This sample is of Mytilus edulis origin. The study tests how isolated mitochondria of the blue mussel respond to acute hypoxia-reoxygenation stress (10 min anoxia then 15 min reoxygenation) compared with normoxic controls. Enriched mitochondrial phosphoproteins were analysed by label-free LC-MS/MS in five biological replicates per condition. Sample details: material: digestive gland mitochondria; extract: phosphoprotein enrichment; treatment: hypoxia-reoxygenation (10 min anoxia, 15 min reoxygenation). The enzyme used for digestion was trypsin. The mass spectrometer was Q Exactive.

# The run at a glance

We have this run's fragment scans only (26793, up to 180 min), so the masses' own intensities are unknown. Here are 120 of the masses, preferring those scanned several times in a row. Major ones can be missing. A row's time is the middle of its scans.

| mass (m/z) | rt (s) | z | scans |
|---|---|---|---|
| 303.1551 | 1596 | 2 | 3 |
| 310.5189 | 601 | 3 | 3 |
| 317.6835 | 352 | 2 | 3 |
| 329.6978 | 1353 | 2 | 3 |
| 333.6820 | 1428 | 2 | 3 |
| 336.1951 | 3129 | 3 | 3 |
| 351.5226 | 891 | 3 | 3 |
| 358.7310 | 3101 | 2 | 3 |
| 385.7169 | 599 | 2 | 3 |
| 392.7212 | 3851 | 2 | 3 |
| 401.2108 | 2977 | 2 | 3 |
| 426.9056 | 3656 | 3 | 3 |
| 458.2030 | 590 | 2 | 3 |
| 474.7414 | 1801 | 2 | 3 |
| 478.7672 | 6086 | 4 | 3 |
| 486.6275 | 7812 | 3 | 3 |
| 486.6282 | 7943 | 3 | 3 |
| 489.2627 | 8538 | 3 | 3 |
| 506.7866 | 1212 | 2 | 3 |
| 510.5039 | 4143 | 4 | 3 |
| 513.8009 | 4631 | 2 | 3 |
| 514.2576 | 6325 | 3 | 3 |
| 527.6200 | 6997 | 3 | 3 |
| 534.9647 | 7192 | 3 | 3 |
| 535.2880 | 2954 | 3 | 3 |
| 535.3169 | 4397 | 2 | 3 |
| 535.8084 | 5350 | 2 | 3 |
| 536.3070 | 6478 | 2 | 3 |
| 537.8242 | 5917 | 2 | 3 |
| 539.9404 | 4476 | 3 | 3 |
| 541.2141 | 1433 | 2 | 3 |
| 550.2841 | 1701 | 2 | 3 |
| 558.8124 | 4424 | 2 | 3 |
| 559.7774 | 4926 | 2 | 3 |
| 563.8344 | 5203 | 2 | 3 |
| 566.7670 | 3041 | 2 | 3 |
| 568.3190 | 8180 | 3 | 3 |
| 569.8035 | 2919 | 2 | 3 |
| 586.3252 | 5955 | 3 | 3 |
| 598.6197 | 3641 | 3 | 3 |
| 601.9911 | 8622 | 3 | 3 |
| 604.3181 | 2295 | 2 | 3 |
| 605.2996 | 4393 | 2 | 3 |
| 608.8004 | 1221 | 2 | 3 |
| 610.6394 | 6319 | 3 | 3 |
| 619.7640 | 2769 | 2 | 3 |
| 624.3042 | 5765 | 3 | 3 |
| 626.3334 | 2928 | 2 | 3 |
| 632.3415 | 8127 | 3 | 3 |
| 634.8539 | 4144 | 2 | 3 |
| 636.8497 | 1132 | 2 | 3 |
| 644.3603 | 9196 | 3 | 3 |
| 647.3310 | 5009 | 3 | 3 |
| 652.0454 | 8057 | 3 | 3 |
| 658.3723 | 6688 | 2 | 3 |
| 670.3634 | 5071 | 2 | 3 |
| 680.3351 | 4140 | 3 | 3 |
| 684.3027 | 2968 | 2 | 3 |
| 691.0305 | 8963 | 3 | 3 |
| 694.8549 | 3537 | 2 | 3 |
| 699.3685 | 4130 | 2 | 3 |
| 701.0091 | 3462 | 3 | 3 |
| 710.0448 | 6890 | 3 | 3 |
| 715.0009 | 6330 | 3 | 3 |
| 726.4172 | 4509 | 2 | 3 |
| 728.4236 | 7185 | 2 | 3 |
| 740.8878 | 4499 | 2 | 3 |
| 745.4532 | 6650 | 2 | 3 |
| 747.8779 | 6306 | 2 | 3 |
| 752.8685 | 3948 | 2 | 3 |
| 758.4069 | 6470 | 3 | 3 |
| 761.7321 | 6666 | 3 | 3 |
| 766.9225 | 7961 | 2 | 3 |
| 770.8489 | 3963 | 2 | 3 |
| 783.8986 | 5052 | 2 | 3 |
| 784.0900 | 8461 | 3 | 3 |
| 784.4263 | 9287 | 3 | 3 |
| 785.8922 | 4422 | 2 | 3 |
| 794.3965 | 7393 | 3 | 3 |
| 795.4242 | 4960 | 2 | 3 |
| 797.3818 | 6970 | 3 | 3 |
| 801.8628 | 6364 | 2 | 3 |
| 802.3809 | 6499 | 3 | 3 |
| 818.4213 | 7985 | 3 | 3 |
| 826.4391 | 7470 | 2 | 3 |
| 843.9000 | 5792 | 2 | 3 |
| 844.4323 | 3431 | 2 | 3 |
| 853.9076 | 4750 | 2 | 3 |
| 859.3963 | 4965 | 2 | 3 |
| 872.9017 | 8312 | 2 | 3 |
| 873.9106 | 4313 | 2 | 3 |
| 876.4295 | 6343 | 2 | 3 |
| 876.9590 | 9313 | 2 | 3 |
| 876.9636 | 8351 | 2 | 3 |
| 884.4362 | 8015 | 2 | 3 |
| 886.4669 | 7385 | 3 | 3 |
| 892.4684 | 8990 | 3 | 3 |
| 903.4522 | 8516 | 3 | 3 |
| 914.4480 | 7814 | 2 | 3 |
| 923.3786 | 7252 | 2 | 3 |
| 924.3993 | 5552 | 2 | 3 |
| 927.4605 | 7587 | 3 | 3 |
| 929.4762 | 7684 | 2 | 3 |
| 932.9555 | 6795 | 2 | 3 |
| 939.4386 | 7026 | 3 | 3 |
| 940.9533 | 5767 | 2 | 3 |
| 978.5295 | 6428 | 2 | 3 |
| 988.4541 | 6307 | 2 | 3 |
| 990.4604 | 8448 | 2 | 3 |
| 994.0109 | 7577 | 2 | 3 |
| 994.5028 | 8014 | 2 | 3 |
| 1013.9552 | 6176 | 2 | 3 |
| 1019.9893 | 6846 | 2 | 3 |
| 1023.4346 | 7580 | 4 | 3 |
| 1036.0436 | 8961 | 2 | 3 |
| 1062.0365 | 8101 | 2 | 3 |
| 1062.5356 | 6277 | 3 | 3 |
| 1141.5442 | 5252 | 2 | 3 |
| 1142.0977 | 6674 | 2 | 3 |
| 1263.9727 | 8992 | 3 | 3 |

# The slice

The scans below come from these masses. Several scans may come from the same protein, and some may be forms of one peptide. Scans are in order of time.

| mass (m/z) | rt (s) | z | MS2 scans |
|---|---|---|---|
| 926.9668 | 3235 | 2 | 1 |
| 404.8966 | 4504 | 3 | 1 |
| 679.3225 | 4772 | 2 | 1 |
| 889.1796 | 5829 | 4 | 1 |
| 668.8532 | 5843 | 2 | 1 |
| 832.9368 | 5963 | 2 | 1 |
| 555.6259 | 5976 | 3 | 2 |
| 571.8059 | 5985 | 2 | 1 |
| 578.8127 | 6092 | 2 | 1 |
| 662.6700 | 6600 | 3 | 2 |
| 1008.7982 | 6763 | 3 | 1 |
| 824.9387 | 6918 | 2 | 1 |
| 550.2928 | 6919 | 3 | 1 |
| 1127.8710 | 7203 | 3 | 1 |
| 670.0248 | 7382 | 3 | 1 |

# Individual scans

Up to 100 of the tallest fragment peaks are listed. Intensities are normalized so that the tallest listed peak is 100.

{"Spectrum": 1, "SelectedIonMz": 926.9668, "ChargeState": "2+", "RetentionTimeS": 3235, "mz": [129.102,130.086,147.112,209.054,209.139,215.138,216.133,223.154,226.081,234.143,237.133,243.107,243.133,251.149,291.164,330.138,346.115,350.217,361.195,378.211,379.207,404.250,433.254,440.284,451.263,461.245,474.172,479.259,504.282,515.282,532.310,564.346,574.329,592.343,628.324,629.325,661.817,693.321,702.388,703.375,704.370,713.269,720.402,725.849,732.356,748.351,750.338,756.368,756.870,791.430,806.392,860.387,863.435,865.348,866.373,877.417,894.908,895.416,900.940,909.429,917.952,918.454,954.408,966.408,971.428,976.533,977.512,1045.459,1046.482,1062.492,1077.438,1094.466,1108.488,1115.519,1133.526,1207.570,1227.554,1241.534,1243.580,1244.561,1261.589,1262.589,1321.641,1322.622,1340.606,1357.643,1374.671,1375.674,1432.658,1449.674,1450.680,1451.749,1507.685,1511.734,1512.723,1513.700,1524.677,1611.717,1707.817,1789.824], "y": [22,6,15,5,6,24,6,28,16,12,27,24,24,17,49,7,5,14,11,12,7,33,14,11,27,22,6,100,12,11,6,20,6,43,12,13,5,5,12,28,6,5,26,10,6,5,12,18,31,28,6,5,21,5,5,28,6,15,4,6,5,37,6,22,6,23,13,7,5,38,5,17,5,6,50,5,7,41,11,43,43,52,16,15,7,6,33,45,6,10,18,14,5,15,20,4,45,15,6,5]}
Sequence: EIVHIQAGQC[Propionamide]GNQIGSK (prob. 0.75)
Source protein: Tubulin beta chain (MEDL_33611, A0A8S3SIJ5), if the peptide is right
Assigned peaks:
| m/z | ion |
|---|---|
| 147.112 | y1 |
| 234.143 | y2 |
| 291.164 | y3 |
| 404.250 | y4 |
| 532.310 | y5 |
| 703.375 | y7 |
| 877.417 | y8 |
| 1062.492 | y10 |
| 1133.526 | y11 |
| 1261.589 | y12 |
| 1374.671 | y13 |
| 1511.734 | y14 |
| 756.368 | y14 2+ |
| 243.133 | b2 |
| 479.259 | b4 |
| 592.343 | b5 |
| 720.402 | b6 |
| 791.430 | b7 |
| 1207.570 | b11 |
| 1321.641 | b12 |
| 1449.674 | b13 |
| 129.102 | y1-H2O |
| 130.086 | y1-NH3 |
| 216.133 | y2-H2O |
| 515.282 | y5-NH3 |
| 629.325 | y6-NH3 |
| 860.387 | y8-NH3 |
| 1045.459 | y10-NH3 |
| 1115.519 | y11-H2O |
| 1243.580 | y12-H2O |
| 1244.561 | y12-NH3 |
| 1357.643 | y13-NH3 |
| 461.245 | b4-H2O |
| 574.329 | b5-H2O |
| 702.388 | b6-H2O |
| 1432.658 | b13-NH3 |
| 215.138 | a2 |
| 451.263 | a4 |
| 564.346 | a5 |
| 917.952 | precursor-H2O 2+ |
| 918.454 | precursor-NH3 2+ |
| 209.139 | internal VH-CO |
| 223.154 | internal HI-CO |
| 237.133 | internal VH |
| 243.107 | internal NQ |
| 251.149 | internal HI |
| 346.115 | internal C[Propionamide]GN |
| 350.217 | internal IVH |
| 379.207 | internal HIQ |
| 474.172 | internal QC[Propionamide]GN |
| 756.870 | y14 2+ iso1 |
| 1262.589 | y12 iso1 |
| 1375.674 | y13 iso1 |

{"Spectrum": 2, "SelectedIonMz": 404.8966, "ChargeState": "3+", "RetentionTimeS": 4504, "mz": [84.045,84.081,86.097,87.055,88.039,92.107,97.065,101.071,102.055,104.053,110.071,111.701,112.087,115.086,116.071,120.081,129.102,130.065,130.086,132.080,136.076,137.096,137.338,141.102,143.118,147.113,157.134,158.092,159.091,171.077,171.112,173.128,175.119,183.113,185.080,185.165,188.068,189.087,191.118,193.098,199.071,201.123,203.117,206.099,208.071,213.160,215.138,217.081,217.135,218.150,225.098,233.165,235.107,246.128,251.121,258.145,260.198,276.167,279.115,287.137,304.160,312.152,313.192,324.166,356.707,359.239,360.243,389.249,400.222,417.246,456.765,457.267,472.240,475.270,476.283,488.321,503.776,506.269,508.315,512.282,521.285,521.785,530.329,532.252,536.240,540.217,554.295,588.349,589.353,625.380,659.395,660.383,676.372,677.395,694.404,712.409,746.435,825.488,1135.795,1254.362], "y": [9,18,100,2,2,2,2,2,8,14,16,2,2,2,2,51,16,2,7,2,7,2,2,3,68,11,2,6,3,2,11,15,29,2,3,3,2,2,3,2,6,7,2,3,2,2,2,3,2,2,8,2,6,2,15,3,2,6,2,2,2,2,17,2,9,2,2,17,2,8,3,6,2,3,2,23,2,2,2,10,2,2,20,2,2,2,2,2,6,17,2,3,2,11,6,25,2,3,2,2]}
Sequence: GLESLSHVITR via the M+1 peak (prob. 0.99)
Source protein: STX8 (MEDL_67456, A0A8S3VPX4)
Assigned peaks:
| m/z | ion |
|---|---|
| 175.119 | y1 |
| 276.167 | y2 |
| 389.249 | y3 |
| 488.321 | y4 |
| 625.380 | y5 |
| 313.192 | y5 2+ |
| 712.409 | y6 |
| 356.707 | y6 2+ |
| 825.488 | y7 |
| 456.765 | y8 2+ |
| 521.285 | y9 2+ |
| 171.112 | b2 |
| 158.092 | y1-NH3 |
| 694.404 | y6-H2O |
| 512.282 | y9-H2O 2+ |
| 143.118 | a2 |
| 173.128 | internal SL-CO |
| 183.113 | internal SL-H2O |
| 185.165 | internal VI-CO |
| 189.087 | internal ES-CO |
| 199.071 | internal ES-H2O |
| 201.123 | internal SL |
| 213.160 | internal VI |
| 215.138 | internal IT |
| 217.081 | internal ES |
| 225.098 | internal SH |
| 324.166 | internal SHV |
| 84.045 | Imm-E-H2O |
| 86.097 | Imm-L/I |
| 102.055 | Imm-E |
| 110.071 | Imm-H |
| 112.087 | Imm-R-NH3 |
| 457.267 | y8 2+ iso1 |
| 521.785 | y9 2+ iso1 |

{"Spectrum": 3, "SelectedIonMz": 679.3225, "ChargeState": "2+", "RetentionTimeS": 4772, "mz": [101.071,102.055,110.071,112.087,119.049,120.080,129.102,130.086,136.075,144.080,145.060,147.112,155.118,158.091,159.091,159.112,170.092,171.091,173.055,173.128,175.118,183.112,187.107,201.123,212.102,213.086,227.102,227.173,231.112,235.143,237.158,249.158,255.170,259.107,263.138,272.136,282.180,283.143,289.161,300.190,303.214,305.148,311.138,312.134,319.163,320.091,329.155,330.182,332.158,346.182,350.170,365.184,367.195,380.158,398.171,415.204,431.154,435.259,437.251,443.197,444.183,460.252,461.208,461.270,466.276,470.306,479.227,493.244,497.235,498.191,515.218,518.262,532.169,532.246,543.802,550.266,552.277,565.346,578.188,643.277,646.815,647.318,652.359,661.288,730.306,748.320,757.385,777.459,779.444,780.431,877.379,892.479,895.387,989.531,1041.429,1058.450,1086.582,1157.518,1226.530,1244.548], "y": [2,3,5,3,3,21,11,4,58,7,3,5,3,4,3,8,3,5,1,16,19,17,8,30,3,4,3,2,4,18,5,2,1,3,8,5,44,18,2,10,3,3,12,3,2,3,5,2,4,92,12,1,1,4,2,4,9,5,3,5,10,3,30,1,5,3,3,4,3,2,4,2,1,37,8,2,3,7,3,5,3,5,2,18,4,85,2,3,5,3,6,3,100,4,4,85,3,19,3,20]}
Sequence: ISVYFSEAN[Deamidated]GNR (prob. 0.99)
Source protein: Tubulin beta chain (MEDL_33611, A0A8S3SIJ5)
Assigned peaks:
| m/z | ion |
|---|---|
| 175.118 | y1 |
| 289.161 | y2 |
| 346.182 | y3 |
| 461.208 | y4 |
| 532.246 | y5 |
| 661.288 | y6 |
| 748.320 | y7 |
| 895.387 | y8 |
| 1058.450 | y9 |
| 1157.518 | y10 |
| 1244.548 | y11 |
| 201.123 | b2 |
| 300.190 | b3 |
| 158.091 | y1-NH3 |
| 272.136 | y2-NH3 |
| 329.155 | y3-NH3 |
| 443.197 | y4-H2O |
| 444.183 | y4-NH3 |
| 515.218 | y5-NH3 |
| 643.277 | y6-H2O |
| 730.306 | y7-H2O |
| 877.379 | y8-H2O |
| 1041.429 | y9-NH3 |
| 1226.530 | y11-H2O |
| 183.112 | b2-H2O |
| 282.180 | b3-H2O |
| 173.128 | a2 |
| 145.060 | internal N[Deamidated]G-CO |
| 159.112 | internal SV-CO |
| 173.055 | internal N[Deamidated]G |
| 187.107 | internal SV |
| 235.143 | internal VY-CO |
| 263.138 | internal VY |
| 283.143 | internal YF-CO |
| 311.138 | internal YF |
| 332.158 | internal SVY-H2O |
| 350.170 | internal SVY |
| 380.158 | internal YFS-H2O |
| 398.171 | internal YFS |
| 497.235 | internal SVYF |
| 102.055 | Imm-E |
| 112.087 | Imm-R-NH3 |
| 120.080 | Imm-F |
| 136.075 | Imm-Y |

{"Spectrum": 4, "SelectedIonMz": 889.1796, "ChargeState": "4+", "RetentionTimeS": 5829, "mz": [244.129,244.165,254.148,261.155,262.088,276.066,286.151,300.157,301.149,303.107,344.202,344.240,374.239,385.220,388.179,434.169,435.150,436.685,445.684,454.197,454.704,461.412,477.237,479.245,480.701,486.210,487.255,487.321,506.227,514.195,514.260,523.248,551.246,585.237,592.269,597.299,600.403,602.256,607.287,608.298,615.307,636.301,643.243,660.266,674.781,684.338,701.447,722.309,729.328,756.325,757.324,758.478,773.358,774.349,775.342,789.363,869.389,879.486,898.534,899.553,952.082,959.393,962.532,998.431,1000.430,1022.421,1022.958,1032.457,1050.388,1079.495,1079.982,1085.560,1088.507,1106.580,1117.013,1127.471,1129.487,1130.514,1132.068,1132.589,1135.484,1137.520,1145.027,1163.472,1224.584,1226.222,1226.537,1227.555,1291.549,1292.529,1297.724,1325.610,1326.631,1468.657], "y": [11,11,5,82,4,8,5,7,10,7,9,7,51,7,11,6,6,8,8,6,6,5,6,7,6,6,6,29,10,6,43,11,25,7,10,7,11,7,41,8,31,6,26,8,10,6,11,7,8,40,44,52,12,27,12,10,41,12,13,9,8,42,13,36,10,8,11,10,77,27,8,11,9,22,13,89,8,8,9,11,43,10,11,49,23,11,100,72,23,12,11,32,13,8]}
Sequence: REVETC[Carbamidomethyl]DC[Carbamidomethyl]LQGFQLTHSLGGGTGSGM[Oxidation]GTLLINK via the M+1 peak (prob. 0.80); or REVETC[Carbamidomethyl]DC[Carbamidomethyl]LQGFQ[Deamidated]LTHSLGGGTGSGM[Oxidation]GTLLINK (prob. 0.05)
Deamidation and a 13C precursor both add about 1 Da.
Source protein: Tubulin beta chain (MEDL_33611, A0A8S3SIJ5)
Assigned peaks for the first candidate:
| m/z | ion |
|---|---|
| 261.155 | y2 |
| 374.239 | y3 |
| 487.321 | y4 |
| 244.165 | y4 2+ |
| 600.403 | y5 |
| 701.447 | y6 |
| 758.478 | y7 |
| 962.532 | y9 |
| 1106.580 | y11 |
| 286.151 | b2 |
| 385.220 | b3 |
| 514.260 | b4 |
| 615.307 | b5 |
| 775.342 | b6 |
| 388.179 | b6 2+ |
| 445.684 | b7 2+ |
| 1050.388 | b8 |
| 1163.472 | b9 |
| 1291.549 | b10 |
| 674.781 | b11 2+ |
| 1145.027 | b20 2+ |
| 244.129 | y2-NH3 |
| 898.534 | y9-CH4SO |
| 597.299 | b5-H2O |
| 757.324 | b6-H2O |
| 436.685 | b7-H2O 2+ |
| 1022.958 | b17-NH3 2+ |
| 1079.495 | b18-NH3 2+ |
| 1468.657 | b28-NH3 2+ |
| 1135.484 | a9 |

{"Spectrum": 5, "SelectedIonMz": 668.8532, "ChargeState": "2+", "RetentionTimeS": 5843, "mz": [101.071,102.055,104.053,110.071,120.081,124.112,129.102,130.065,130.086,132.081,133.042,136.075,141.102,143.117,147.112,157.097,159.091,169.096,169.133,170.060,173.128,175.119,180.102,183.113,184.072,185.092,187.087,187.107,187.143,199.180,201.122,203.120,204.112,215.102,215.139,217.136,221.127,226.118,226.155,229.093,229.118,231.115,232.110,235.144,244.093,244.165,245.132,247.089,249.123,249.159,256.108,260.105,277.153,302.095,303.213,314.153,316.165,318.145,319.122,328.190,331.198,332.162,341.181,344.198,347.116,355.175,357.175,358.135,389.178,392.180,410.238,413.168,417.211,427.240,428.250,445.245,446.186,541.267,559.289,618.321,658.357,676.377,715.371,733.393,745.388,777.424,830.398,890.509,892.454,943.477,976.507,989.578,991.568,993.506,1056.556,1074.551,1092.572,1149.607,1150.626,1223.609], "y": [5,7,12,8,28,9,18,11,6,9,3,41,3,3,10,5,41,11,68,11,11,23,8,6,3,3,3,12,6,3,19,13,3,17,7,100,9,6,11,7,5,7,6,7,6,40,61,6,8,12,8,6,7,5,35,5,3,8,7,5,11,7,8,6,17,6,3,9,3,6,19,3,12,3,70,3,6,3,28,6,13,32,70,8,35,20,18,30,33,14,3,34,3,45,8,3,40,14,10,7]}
Sequence: IMVTFSVMPSPK (prob. 0.99)
Source protein: Tubulin beta chain (MEDL_33611, A0A8S3SIJ5)
Assigned peaks:
| m/z | ion |
|---|---|
| 147.112 | y1 |
| 244.165 | y2 |
| 331.198 | y3 |
| 428.250 | y4 |
| 559.289 | y5 |
| 658.357 | y6 |
| 745.388 | y7 |
| 892.454 | y8 |
| 993.506 | y9 |
| 1092.572 | y10 |
| 1223.609 | y11 |
| 245.132 | b2 |
| 344.198 | b3 |
| 445.245 | b4 |
| 129.102 | y1-H2O |
| 130.086 | y1-NH3 |
| 226.155 | y2-H2O |
| 410.238 | y4-H2O |
| 1074.551 | y10-H2O |
| 427.240 | b4-H2O |
| 217.136 | a2 |
| 314.153 | internal MVT-H2O |
| 318.145 | internal SVM |
| 332.162 | internal MVT |
| 104.053 | Imm-M |
| 120.081 | Imm-F |
Looks chimeric with: VDLYVNNELLDPAEDKR, 3+, precursor 668.34. Ions: y1 175.119, b2 215.102, y2 303.213, y5 618.321, y6 715.371, y7 830.398, y8 943.477

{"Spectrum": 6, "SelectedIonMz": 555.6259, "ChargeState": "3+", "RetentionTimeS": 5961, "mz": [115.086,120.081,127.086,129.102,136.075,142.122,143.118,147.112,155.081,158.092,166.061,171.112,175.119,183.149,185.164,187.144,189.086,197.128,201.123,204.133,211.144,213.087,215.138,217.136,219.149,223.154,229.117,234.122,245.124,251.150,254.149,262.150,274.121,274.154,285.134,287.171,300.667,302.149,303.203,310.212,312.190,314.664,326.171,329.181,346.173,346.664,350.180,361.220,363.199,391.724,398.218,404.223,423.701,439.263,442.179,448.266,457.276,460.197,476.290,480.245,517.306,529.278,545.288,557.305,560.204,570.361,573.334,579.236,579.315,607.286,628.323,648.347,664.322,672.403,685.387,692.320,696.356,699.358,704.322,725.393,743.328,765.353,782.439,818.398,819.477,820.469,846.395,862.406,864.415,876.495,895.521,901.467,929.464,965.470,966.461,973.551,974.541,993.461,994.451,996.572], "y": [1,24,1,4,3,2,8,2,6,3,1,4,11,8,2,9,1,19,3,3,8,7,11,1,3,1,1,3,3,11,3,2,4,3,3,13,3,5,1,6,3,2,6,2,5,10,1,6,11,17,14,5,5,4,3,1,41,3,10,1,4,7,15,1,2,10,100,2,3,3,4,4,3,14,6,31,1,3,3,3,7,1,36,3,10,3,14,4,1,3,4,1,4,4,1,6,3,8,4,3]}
Sequence: LHFFM[Oxidation]PGFVPLTSR (prob. 0.99)
Source protein: Tubulin beta chain (MEDL_33611, A0A8S3SIJ5)
Assigned peaks:
| m/z | ion |
|---|---|
| 175.119 | y1 |
| 262.150 | y2 |
| 363.199 | y3 |
| 573.334 | y5 |
| 287.171 | y5 2+ |
| 672.403 | y6 |
| 819.477 | y7 |
| 876.495 | y8 |
| 973.551 | y9 |
| 251.150 | b2 |
| 398.218 | b3 |
| 545.288 | b4 |
| 692.320 | b5 |
| 346.664 | b5 2+ |
| 846.395 | b7 |
| 423.701 | b7 2+ |
| 993.461 | b8 |
| 158.092 | y1-NH3 |
| 245.124 | y2-NH3 |
| 346.173 | y3-NH3 |
| 628.323 | b5-CH4SO |
| 929.464 | b8-CH4SO |
| 223.154 | a2 |
| 664.322 | a5 |
| 818.398 | a7 |
| 965.470 | a8 |
| 127.086 | internal PG-CO |
| 155.081 | internal PG |
| 183.149 | internal PL-CO |
| 187.144 | internal LT-CO |
| 189.086 | internal TS |
| 197.128 | internal VP |
| 211.144 | internal PL |
| 215.138 | internal LT |
| 285.134 | internal HF |
| 302.149 | internal PGF |
| 310.212 | internal VPL |
| 312.190 | internal PLT |
| 442.179 | internal FFM[Oxidation] |
| 579.236 | internal HFFM[Oxidation] |
| 120.081 | Imm-F |

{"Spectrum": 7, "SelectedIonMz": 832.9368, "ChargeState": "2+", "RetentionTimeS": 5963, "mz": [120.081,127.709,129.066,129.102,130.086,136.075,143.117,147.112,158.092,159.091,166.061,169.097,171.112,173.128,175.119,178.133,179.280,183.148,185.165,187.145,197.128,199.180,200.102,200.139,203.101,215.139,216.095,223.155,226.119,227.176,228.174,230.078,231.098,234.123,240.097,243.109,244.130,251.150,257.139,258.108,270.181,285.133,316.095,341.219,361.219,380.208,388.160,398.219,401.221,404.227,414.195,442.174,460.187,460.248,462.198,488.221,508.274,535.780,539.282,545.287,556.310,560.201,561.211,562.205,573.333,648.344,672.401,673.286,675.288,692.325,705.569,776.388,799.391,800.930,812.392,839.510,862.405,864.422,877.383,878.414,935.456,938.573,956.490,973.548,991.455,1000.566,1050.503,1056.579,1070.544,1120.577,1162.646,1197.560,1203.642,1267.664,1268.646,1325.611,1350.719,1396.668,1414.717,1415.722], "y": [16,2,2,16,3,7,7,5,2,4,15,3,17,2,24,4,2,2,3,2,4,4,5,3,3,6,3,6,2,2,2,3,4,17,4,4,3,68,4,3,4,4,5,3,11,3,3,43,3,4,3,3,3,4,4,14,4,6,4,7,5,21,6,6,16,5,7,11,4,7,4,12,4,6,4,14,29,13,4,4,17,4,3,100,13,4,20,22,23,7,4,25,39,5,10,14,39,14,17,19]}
Same neutral mass as scan 6, in a different charge state and at about the same time. Shared peaks include scan 6's b2, b3, b4, b5, y1, y5, y6 and y9.
Sequence: LHFFM[Oxidation]PGFVPLTSR (prob. 0.99)
Source protein: Tubulin beta chain (MEDL_33611, A0A8S3SIJ5)
Assigned peaks:
| m/z | ion |
|---|---|
| 175.119 | y1 |
| 573.333 | y5 |
| 672.401 | y6 |
| 973.548 | y9 |
| 1120.577 | y10 |
| 1267.664 | y11 |
| 1414.717 | y12 |
| 776.388 | y13 2+ |
| 251.150 | b2 |
| 398.219 | b3 |
| 545.287 | b4 |
| 692.325 | b5 |
| 158.092 | y1-NH3 |
| 556.310 | y5-NH3 |
| 1056.579 | y10-CH4SO |
| 1203.642 | y11-CH4SO |
| 1350.719 | y12-CH4SO |
| 380.208 | b3-H2O |
| 223.155 | a2 |
| 800.930 | precursor-CH4SO 2+ |
| 401.221 | internal PGFV |
| 120.081 | Imm-F |
| 1415.722 | y12 iso1 |

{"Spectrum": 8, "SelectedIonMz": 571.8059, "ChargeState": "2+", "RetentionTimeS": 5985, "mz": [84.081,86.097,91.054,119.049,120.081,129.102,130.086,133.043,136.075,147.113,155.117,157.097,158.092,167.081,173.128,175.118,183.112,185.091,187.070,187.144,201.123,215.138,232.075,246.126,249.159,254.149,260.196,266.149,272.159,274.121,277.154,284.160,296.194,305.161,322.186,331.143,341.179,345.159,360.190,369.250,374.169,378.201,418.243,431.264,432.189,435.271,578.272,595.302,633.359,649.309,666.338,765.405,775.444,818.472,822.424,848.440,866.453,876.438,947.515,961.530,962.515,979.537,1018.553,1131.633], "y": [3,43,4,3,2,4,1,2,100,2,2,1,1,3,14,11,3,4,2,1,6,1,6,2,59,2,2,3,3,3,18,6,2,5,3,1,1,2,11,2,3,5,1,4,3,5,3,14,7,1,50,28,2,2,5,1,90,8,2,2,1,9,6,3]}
Sequence: YLTVAC[Carbamidomethyl]IFR (prob. 0.99)
Source protein: Tubulin beta chain (MEDL_33611, A0A8S3SIJ5)
Assigned peaks:
| m/z | ion |
|---|---|
| 175.118 | y1 |
| 322.186 | y2 |
| 435.271 | y3 |
| 595.302 | y4 |
| 666.338 | y5 |
| 765.405 | y6 |
| 866.453 | y7 |
| 979.537 | y8 |
| 277.154 | b2 |
| 378.201 | b3 |
| 158.092 | y1-NH3 |
| 305.161 | y2-NH3 |
| 418.243 | y3-NH3 |
| 578.272 | y4-NH3 |
| 649.309 | y5-NH3 |
| 848.440 | y7-H2O |
| 961.530 | y8-H2O |
| 962.515 | y8-NH3 |
| 360.190 | b3-H2O |
| 249.159 | a2 |
| 173.128 | internal TV-CO |
| 183.112 | internal TV-H2O |
| 187.144 | internal LT-CO |
| 201.123 | internal TV |
| 215.138 | internal LT |
| 232.075 | internal AC[Carbamidomethyl] |
| 246.126 | internal C[Carbamidomethyl]I-CO |
| 254.149 | internal TVA-H2O |
| 272.159 | internal TVA |
| 274.121 | internal C[Carbamidomethyl]I |
| 331.143 | internal VAC[Carbamidomethyl] |
| 345.159 | internal AC[Carbamidomethyl]I |
| 432.189 | internal TVAC[Carbamidomethyl] |
| 86.097 | Imm-L/I |
| 120.081 | Imm-F |
| 133.043 | Imm-C(cam) |
| 136.075 | Imm-Y |
Looks chimeric with: ADIPSVIAEGKPFEIK, 3+, precursor 571.99. Ions: y1 147.113, b2 187.070, y2 260.196, y5 633.359, y7 818.472, y8 947.515, y9 1018.553, y10 1131.633

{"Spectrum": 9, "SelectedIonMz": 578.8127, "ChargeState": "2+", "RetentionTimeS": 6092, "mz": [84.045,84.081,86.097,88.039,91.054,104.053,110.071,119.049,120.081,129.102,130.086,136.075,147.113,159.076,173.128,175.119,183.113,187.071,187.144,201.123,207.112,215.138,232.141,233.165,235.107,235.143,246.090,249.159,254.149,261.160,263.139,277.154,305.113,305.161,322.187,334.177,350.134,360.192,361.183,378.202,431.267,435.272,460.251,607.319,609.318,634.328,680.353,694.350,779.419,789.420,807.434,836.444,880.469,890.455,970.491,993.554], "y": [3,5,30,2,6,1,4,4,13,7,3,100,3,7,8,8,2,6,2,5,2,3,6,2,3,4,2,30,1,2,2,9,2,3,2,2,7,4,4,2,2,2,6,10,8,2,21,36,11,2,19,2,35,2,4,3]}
Relative to scan 8, the neutral mass is about 14.01 Da heavier. Shared peaks include that scan's b2, b3, y1, y2 and y3. Moved by the same mass: that scan's y4 to 609.318, y5 to 680.353, y6 to 779.419, y7 to 880.469, y8 to 993.554.
Sequence: YLTVAC[Propionamide]IFR (prob. 0.90)
Source protein: Tubulin beta chain (MEDL_33611, A0A8S3SIJ5)
Assigned peaks:
| m/z | ion |
|---|---|
| 175.119 | y1 |
| 322.187 | y2 |
| 435.272 | y3 |
| 609.318 | y4 |
| 305.161 | y4 2+ |
| 680.353 | y5 |
| 779.419 | y6 |
| 880.469 | y7 |
| 993.554 | y8 |
| 277.154 | b2 |
| 378.202 | b3 |
| 360.192 | b3-H2O |
| 249.159 | a2 |
| 173.128 | internal TV-CO |
| 183.113 | internal TV-H2O |
| 187.144 | internal LT-CO |
| 201.123 | internal TV |
| 215.138 | internal LT |
| 233.165 | internal IF-CO |
| 246.090 | internal AC[Propionamide] |
| 261.160 | internal IF |
| 86.097 | Imm-L/I |
| 120.081 | Imm-F |
| 136.075 | Imm-Y |

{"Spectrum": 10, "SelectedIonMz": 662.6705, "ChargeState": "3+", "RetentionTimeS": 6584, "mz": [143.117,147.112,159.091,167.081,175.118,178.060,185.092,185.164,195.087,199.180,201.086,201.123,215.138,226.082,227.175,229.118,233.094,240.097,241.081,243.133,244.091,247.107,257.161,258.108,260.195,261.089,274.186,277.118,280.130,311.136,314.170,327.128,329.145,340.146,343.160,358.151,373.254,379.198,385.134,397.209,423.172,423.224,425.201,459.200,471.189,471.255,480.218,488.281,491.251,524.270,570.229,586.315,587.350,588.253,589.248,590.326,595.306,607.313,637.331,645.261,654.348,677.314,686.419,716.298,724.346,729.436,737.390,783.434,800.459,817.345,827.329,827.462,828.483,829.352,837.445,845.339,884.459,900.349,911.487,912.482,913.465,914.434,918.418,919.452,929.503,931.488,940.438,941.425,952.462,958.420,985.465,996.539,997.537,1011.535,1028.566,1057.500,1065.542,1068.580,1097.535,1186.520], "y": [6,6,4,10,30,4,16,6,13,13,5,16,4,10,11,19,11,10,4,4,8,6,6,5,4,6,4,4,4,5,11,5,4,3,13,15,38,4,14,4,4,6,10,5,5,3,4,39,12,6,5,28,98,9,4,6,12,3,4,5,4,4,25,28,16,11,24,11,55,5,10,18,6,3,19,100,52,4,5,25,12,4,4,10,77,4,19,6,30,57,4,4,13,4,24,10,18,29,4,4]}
Sequence: GHYTEGAELVENVVDVVR (prob. 0.99)
Source protein: Tubulin beta chain (MEDL_33611, A0A8S3SIJ5)
Assigned peaks:
| m/z | ion |
|---|---|
| 175.118 | y1 |
| 274.186 | y2 |
| 373.254 | y3 |
| 488.281 | y4 |
| 587.350 | y5 |
| 686.419 | y6 |
| 800.459 | y7 |
| 929.503 | y8 |
| 1028.566 | y9 |
| 195.087 | b2 |
| 358.151 | b3 |
| 459.200 | b4 |
| 645.261 | b6 |
| 716.298 | b7 |
| 845.339 | b8 |
| 423.172 | b8 2+ |
| 958.420 | b9 |
| 1057.500 | b10 |
| 257.161 | y2-NH3 |
| 471.255 | y4-NH3 |
| 783.434 | y7-NH3 |
| 911.487 | y8-H2O |
| 912.482 | y8-NH3 |
| 1011.535 | y9-NH3 |
| 570.229 | b5-H2O |
| 827.329 | b8-H2O |
| 817.345 | a8 |
| 201.086 | internal AE |
| 201.123 | internal VE-CO |
| 215.138 | internal EL-CO |
| 226.082 | internal EN-H2O |
| 229.118 | internal VE |
| 240.097 | internal EGA-H2O |
| 243.133 | internal EL |
| 244.091 | internal EN |
| 258.108 | internal EGA |
| 314.170 | internal AEL |
| 343.160 | internal VEN |

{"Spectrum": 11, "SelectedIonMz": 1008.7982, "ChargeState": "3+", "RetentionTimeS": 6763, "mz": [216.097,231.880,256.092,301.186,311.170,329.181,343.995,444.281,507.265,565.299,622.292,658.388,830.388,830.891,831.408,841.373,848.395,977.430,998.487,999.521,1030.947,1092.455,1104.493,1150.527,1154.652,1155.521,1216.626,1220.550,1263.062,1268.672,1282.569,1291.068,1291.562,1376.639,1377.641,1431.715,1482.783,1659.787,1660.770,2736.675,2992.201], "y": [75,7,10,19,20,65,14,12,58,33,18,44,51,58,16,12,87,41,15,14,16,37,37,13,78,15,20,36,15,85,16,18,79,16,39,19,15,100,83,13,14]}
Sequence: NTLIGTDTFGN[Deamidated]NDPWGVKDEPEDFQGR via the M+1 peak (prob. 0.45); or NTLIGTDTFGNN[Deamidated]DPWGVKDEPEDFQGR via the M+1 peak (prob. 0.40)
Source protein: STX8 (MEDL_67456, A0A8S3VPX4)
Assigned peaks for the first candidate:
| m/z | ion |
|---|---|
| 507.265 | y4 |
| 622.292 | y5 |
| 848.395 | y7 |
| 977.430 | y8 |
| 1092.455 | y9 |
| 1220.550 | y10 |
| 1376.639 | y12 |
| 830.388 | y14 2+ |
| 1030.947 | y18 2+ |
| 1291.562 | y23 2+ |
| 216.097 | b2 |
| 329.181 | b3 |
| 311.170 | b3-H2O |
| 301.186 | a3 |
| 830.891 | y14 2+ iso1 |
| 1377.641 | y12 iso1 |

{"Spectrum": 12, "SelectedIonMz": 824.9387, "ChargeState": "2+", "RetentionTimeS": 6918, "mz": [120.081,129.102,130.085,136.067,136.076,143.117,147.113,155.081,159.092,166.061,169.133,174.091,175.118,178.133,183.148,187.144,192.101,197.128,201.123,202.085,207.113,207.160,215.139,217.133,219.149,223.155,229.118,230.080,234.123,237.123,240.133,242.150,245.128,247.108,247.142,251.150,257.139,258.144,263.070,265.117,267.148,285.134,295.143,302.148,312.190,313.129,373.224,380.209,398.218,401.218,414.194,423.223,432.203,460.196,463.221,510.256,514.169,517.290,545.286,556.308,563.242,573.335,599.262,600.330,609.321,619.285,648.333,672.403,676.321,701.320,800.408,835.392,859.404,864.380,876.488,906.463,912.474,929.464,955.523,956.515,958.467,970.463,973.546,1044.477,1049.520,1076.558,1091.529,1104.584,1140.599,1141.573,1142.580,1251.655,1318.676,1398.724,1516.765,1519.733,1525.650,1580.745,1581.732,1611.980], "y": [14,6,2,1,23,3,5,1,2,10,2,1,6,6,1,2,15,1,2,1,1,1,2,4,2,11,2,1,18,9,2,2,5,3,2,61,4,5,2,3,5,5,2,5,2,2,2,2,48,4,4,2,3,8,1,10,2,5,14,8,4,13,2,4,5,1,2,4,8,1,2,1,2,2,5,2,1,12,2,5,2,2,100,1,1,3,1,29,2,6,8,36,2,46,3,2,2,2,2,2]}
Against scan 6, the neutral mass is about 15.99 Da lighter. The peaks in common include scan 6's b2, b3, b4, y1, y5, y6, y8 and y9. Shifted by that mass: that scan's b5 to 676.321.
Sequence: LHFFMPGFVPLTSR (prob. 0.99)
Source protein: Tubulin beta chain (MEDL_33611, A0A8S3SIJ5)
Assigned peaks:
| m/z | ion |
|---|---|
| 175.118 | y1 |
| 573.335 | y5 |
| 672.403 | y6 |
| 876.488 | y8 |
| 973.546 | y9 |
| 1104.584 | y10 |
| 1251.655 | y11 |
| 1398.724 | y12 |
| 251.150 | b2 |
| 398.218 | b3 |
| 545.286 | b4 |
| 676.321 | b5 |
| 556.308 | y5-NH3 |
| 956.515 | y9-NH3 |
| 380.209 | b3-H2O |
| 223.155 | a2 |
| 517.290 | a4 |
| 648.333 | a5 |
| 155.081 | internal PG |
| 169.133 | internal VP-CO |
| 187.144 | internal LT-CO |
| 197.128 | internal VP |
| 215.139 | internal LT |
| 219.149 | internal FV-CO |
| 247.142 | internal FV |
| 257.139 | internal HF-CO |
| 267.148 | internal FF-CO |
| 285.134 | internal HF |
| 295.143 | internal FF |
| 302.148 | internal PGF |
| 312.190 | internal PLT |
| 401.218 | internal PGFV |
| 432.203 | internal HFF |
| 563.242 | internal HFFM |
| 120.081 | Imm-F |

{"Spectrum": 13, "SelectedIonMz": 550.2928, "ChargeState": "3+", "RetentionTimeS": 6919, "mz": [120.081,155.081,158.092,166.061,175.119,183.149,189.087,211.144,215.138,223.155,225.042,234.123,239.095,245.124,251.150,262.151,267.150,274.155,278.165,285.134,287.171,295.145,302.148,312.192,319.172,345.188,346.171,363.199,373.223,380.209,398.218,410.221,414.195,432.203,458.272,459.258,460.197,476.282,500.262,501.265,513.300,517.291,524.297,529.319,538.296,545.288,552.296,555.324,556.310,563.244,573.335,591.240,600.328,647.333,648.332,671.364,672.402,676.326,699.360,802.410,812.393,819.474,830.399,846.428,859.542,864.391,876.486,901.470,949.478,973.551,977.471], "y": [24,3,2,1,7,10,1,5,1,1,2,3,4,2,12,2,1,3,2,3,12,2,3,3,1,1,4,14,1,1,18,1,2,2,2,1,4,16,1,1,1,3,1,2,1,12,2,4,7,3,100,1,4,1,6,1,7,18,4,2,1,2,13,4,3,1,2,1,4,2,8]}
Same neutral mass as scan 12, in a different charge state and at about the same time. Shared peaks include that scan's b3, b4, b5, y1, y5, y6, y8 and y9.
Sequence: LHFFMPGFVPLTSR (prob. 0.99)
Source protein: Tubulin beta chain (MEDL_33611, A0A8S3SIJ5)
Assigned peaks:
| m/z | ion |
|---|---|
| 175.119 | y1 |
| 262.151 | y2 |
| 363.199 | y3 |
| 476.282 | y4 |
| 573.335 | y5 |
| 287.171 | y5 2+ |
| 672.402 | y6 |
| 819.474 | y7 |
| 876.486 | y8 |
| 973.551 | y9 |
| 251.150 | b2 |
| 398.218 | b3 |
| 545.288 | b4 |
| 676.326 | b5 |
| 830.399 | b7 |
| 977.471 | b8 |
| 158.092 | y1-NH3 |
| 245.124 | y2-NH3 |
| 345.188 | y3-H2O |
| 346.171 | y3-NH3 |
| 458.272 | y4-H2O |
| 459.258 | y4-NH3 |
| 555.324 | y5-H2O |
| 556.310 | y5-NH3 |
| 278.165 | y5-H2O 2+ |
| 380.209 | b3-H2O |
| 812.393 | b7-H2O |
| 223.155 | a2 |
| 517.291 | a4 |
| 648.332 | a5 |
| 802.410 | a7 |
| 949.478 | a8 |
| 155.081 | internal PG |
| 183.149 | internal PL-CO |
| 189.087 | internal TS |
| 211.144 | internal PL |
| 215.138 | internal LT |
| 267.150 | internal FF-CO |
| 285.134 | internal HF |
| 295.145 | internal FF |
| 302.148 | internal PGF |
| 312.192 | internal PLT |
| 432.203 | internal HFF |
| 563.244 | internal HFFM |
| 120.081 | Imm-F |

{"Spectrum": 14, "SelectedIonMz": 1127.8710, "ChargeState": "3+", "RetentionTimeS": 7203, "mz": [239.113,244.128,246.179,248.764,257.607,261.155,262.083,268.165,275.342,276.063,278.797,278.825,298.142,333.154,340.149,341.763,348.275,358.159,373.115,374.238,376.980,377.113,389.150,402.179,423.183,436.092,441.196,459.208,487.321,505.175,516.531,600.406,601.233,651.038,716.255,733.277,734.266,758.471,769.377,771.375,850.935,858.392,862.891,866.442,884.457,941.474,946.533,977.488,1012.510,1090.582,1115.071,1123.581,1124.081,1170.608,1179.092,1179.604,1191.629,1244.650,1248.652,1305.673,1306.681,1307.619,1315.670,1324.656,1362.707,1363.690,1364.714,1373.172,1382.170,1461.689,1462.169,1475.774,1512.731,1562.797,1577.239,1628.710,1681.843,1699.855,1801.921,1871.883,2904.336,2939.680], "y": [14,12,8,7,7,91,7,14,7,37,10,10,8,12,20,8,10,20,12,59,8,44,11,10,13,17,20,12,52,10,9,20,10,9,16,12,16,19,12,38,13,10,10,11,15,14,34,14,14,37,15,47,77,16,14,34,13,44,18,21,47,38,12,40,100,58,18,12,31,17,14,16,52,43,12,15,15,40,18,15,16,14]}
Sequence: EVETC[Carbamidomethyl]DC[Carbamidomethyl]LQ[Deamidated]GFQLTHSLGGGTGSGMGTLLINK (prob. 0.65); or EVETC[Carbamidomethyl]DC[Carbamidomethyl]LQGFQ[Deamidated]LTHSLGGGTGSGMGTLLINK (prob. 0.20); or EVETC[Carbamidomethyl]DC[Carbamidomethyl]LQGFQLTHSLGGGTGSGMGTLLINK via the M+1 peak (prob. 0.05)
Source protein: Tubulin beta chain (MEDL_33611, A0A8S3SIJ5)
Assigned peaks for the first candidate:
| m/z | ion |
|---|---|
| 261.155 | y2 |
| 374.238 | y3 |
| 487.321 | y4 |
| 600.406 | y5 |
| 758.471 | y7 |
| 946.533 | y9 |
| 1090.582 | y11 |
| 1191.629 | y12 |
| 1248.652 | y13 |
| 1305.673 | y14 |
| 1362.707 | y15 |
| 1475.774 | y16 |
| 1562.797 | y17 |
| 1699.855 | y18 |
| 1123.581 | y23 2+ |
| 1244.650 | y25 2+ |
| 1324.656 | y26 2+ |
| 1382.170 | y27 2+ |
| 1462.169 | y28 2+ |
| 1512.731 | y29 2+ |
| 1577.239 | y30 2+ |
| 358.159 | b3 |
| 459.208 | b4 |
| 734.266 | b6 |
| 244.128 | y2-NH3 |
| 1681.843 | y18-H2O |
| 1115.071 | y23-NH3 2+ |
| 1179.092 | y24-H2O 2+ |
| 1179.604 | y24-NH3 2+ |
| 1315.670 | y26-H2O 2+ |
| 1373.172 | y27-H2O 2+ |
| 340.149 | b3-H2O |
| 441.196 | b4-H2O |
| 601.233 | b5-H2O |
| 716.255 | b6-H2O |
| 239.113 | internal TH |
| 262.083 | internal TC[Carbamidomethyl] |
| 276.063 | internal C[Carbamidomethyl]D |
| 333.154 | internal GFQ |
| 377.113 | internal TC[Carbamidomethyl]D |
| 389.150 | internal DC[Carbamidomethyl]L |
| 436.092 | internal C[Carbamidomethyl]DC[Carbamidomethyl] |
| 1124.081 | y23 2+ iso1 |

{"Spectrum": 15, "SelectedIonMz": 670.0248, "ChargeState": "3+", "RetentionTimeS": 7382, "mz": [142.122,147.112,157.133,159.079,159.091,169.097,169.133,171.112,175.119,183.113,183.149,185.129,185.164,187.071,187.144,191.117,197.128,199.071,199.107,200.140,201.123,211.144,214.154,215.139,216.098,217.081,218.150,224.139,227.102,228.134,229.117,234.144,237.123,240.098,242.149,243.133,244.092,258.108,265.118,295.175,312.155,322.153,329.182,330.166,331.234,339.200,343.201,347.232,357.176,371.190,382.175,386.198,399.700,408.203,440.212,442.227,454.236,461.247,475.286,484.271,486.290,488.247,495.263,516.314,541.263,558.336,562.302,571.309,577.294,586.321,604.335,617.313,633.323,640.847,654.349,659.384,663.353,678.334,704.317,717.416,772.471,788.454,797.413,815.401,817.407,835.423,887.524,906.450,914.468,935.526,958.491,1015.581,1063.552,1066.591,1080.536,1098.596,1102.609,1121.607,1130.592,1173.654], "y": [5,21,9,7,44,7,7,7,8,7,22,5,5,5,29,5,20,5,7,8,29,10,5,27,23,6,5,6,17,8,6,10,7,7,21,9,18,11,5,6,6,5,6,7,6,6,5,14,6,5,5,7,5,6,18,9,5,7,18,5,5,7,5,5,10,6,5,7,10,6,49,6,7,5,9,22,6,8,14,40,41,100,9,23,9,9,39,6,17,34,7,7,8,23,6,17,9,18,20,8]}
Sequence: ITDAGLTYASQVAIEQLSK (prob. 0.99)
Source protein: LBP (MEDL_42420, A0A8S3T6Q4)
Assigned peaks:
| m/z | ion |
|---|---|
| 147.112 | y1 |
| 234.144 | y2 |
| 347.232 | y3 |
| 475.286 | y4 |
| 604.335 | y5 |
| 717.416 | y6 |
| 788.454 | y7 |
| 887.524 | y8 |
| 1015.581 | y9 |
| 1102.609 | y10 |
| 1173.654 | y11 |
| 215.139 | b2 |
| 330.166 | b3 |
| 571.309 | b6 |
| 835.423 | b8 |
| 906.450 | b9 |
| 586.321 | y5-H2O |
| 197.128 | b2-H2O |
| 312.155 | b3-H2O |
| 440.212 | b5-H2O |
| 654.349 | b7-H2O |
| 817.407 | b8-H2O |
| 187.144 | a2 |
| 242.149 | internal AGL |
| 244.092 | internal DAG |
| 329.182 | internal QLS |
| 343.201 | internal AGLT |
| 357.176 | internal DAGL |

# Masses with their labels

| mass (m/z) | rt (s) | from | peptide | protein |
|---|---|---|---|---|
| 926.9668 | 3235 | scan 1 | EIVHIQAGQC[Propionamide]GNQIGSK (uncertain) | Tubulin beta chain (A0A8S3SIJ5), if the peptide is right |
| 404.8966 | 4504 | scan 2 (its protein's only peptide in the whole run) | GLESLSHVITR via the M+1 peak | STX8 (A0A8S3VPX4) (rests on one peptide) |
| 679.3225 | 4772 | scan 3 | ISVYFSEAN[Deamidated]GNR | Tubulin beta chain (A0A8S3SIJ5) |
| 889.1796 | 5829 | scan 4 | REVETC[Carbamidomethyl]DC[Carbamidomethyl]LQGFQLTHSLGGGTGSGM[Oxidation]GTLLINK via the M+1 peak (uncertain) | Tubulin beta chain (A0A8S3SIJ5) |
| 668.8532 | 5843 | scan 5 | IMVTFSVMPSPK | Tubulin beta chain (A0A8S3SIJ5) |
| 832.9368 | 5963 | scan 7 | LHFFM[Oxidation]PGFVPLTSR | Tubulin beta chain (A0A8S3SIJ5) |
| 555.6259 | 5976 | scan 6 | LHFFM[Oxidation]PGFVPLTSR | Tubulin beta chain (A0A8S3SIJ5) |
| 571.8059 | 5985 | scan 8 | YLTVAC[Carbamidomethyl]IFR | Tubulin beta chain (A0A8S3SIJ5) |
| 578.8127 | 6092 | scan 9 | YLTVAC[Propionamide]IFR | Tubulin beta chain (A0A8S3SIJ5) |
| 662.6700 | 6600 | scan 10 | GHYTEGAELVENVVDVVR | Tubulin beta chain (A0A8S3SIJ5) |
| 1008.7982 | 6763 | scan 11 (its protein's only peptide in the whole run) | NTLIGTDTFGN[Deamidated]NDPWGVKDEPEDFQGR via the M+1 peak (uncertain) | STX8 (A0A8S3VPX4) (rests on one peptide) |
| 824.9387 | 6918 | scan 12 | LHFFMPGFVPLTSR | Tubulin beta chain (A0A8S3SIJ5) |
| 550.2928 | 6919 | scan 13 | LHFFMPGFVPLTSR | Tubulin beta chain (A0A8S3SIJ5) |
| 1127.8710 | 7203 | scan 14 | EVETC[Carbamidomethyl]DC[Carbamidomethyl]LQ[Deamidated]GFQLTHSLGGGTGSGMGTLLINK (modification uncertain) | Tubulin beta chain (A0A8S3SIJ5) |
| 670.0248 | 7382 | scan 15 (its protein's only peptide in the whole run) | ITDAGLTYASQVAIEQLSK | LBP (A0A8S3T6Q4) (rests on one peptide) |

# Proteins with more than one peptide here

- Scans 2 and 11: 2 peptides of STX8 (MEDL_67456, A0A8S3VPX4). These scans cover residues 106-132 and 151-161 of its 337 residues.
- Scans 3, 4, 5, 6, 7, 8, 9, 10, 12, 13 and 14: 7 peptides of Tubulin beta chain (MEDL_33611, A0A8S3SIJ5). These scans cover residues 47-58, 104-154, 163-174, 263-276 and 310-318 of its 446 residues. Scan 1 may belong here too.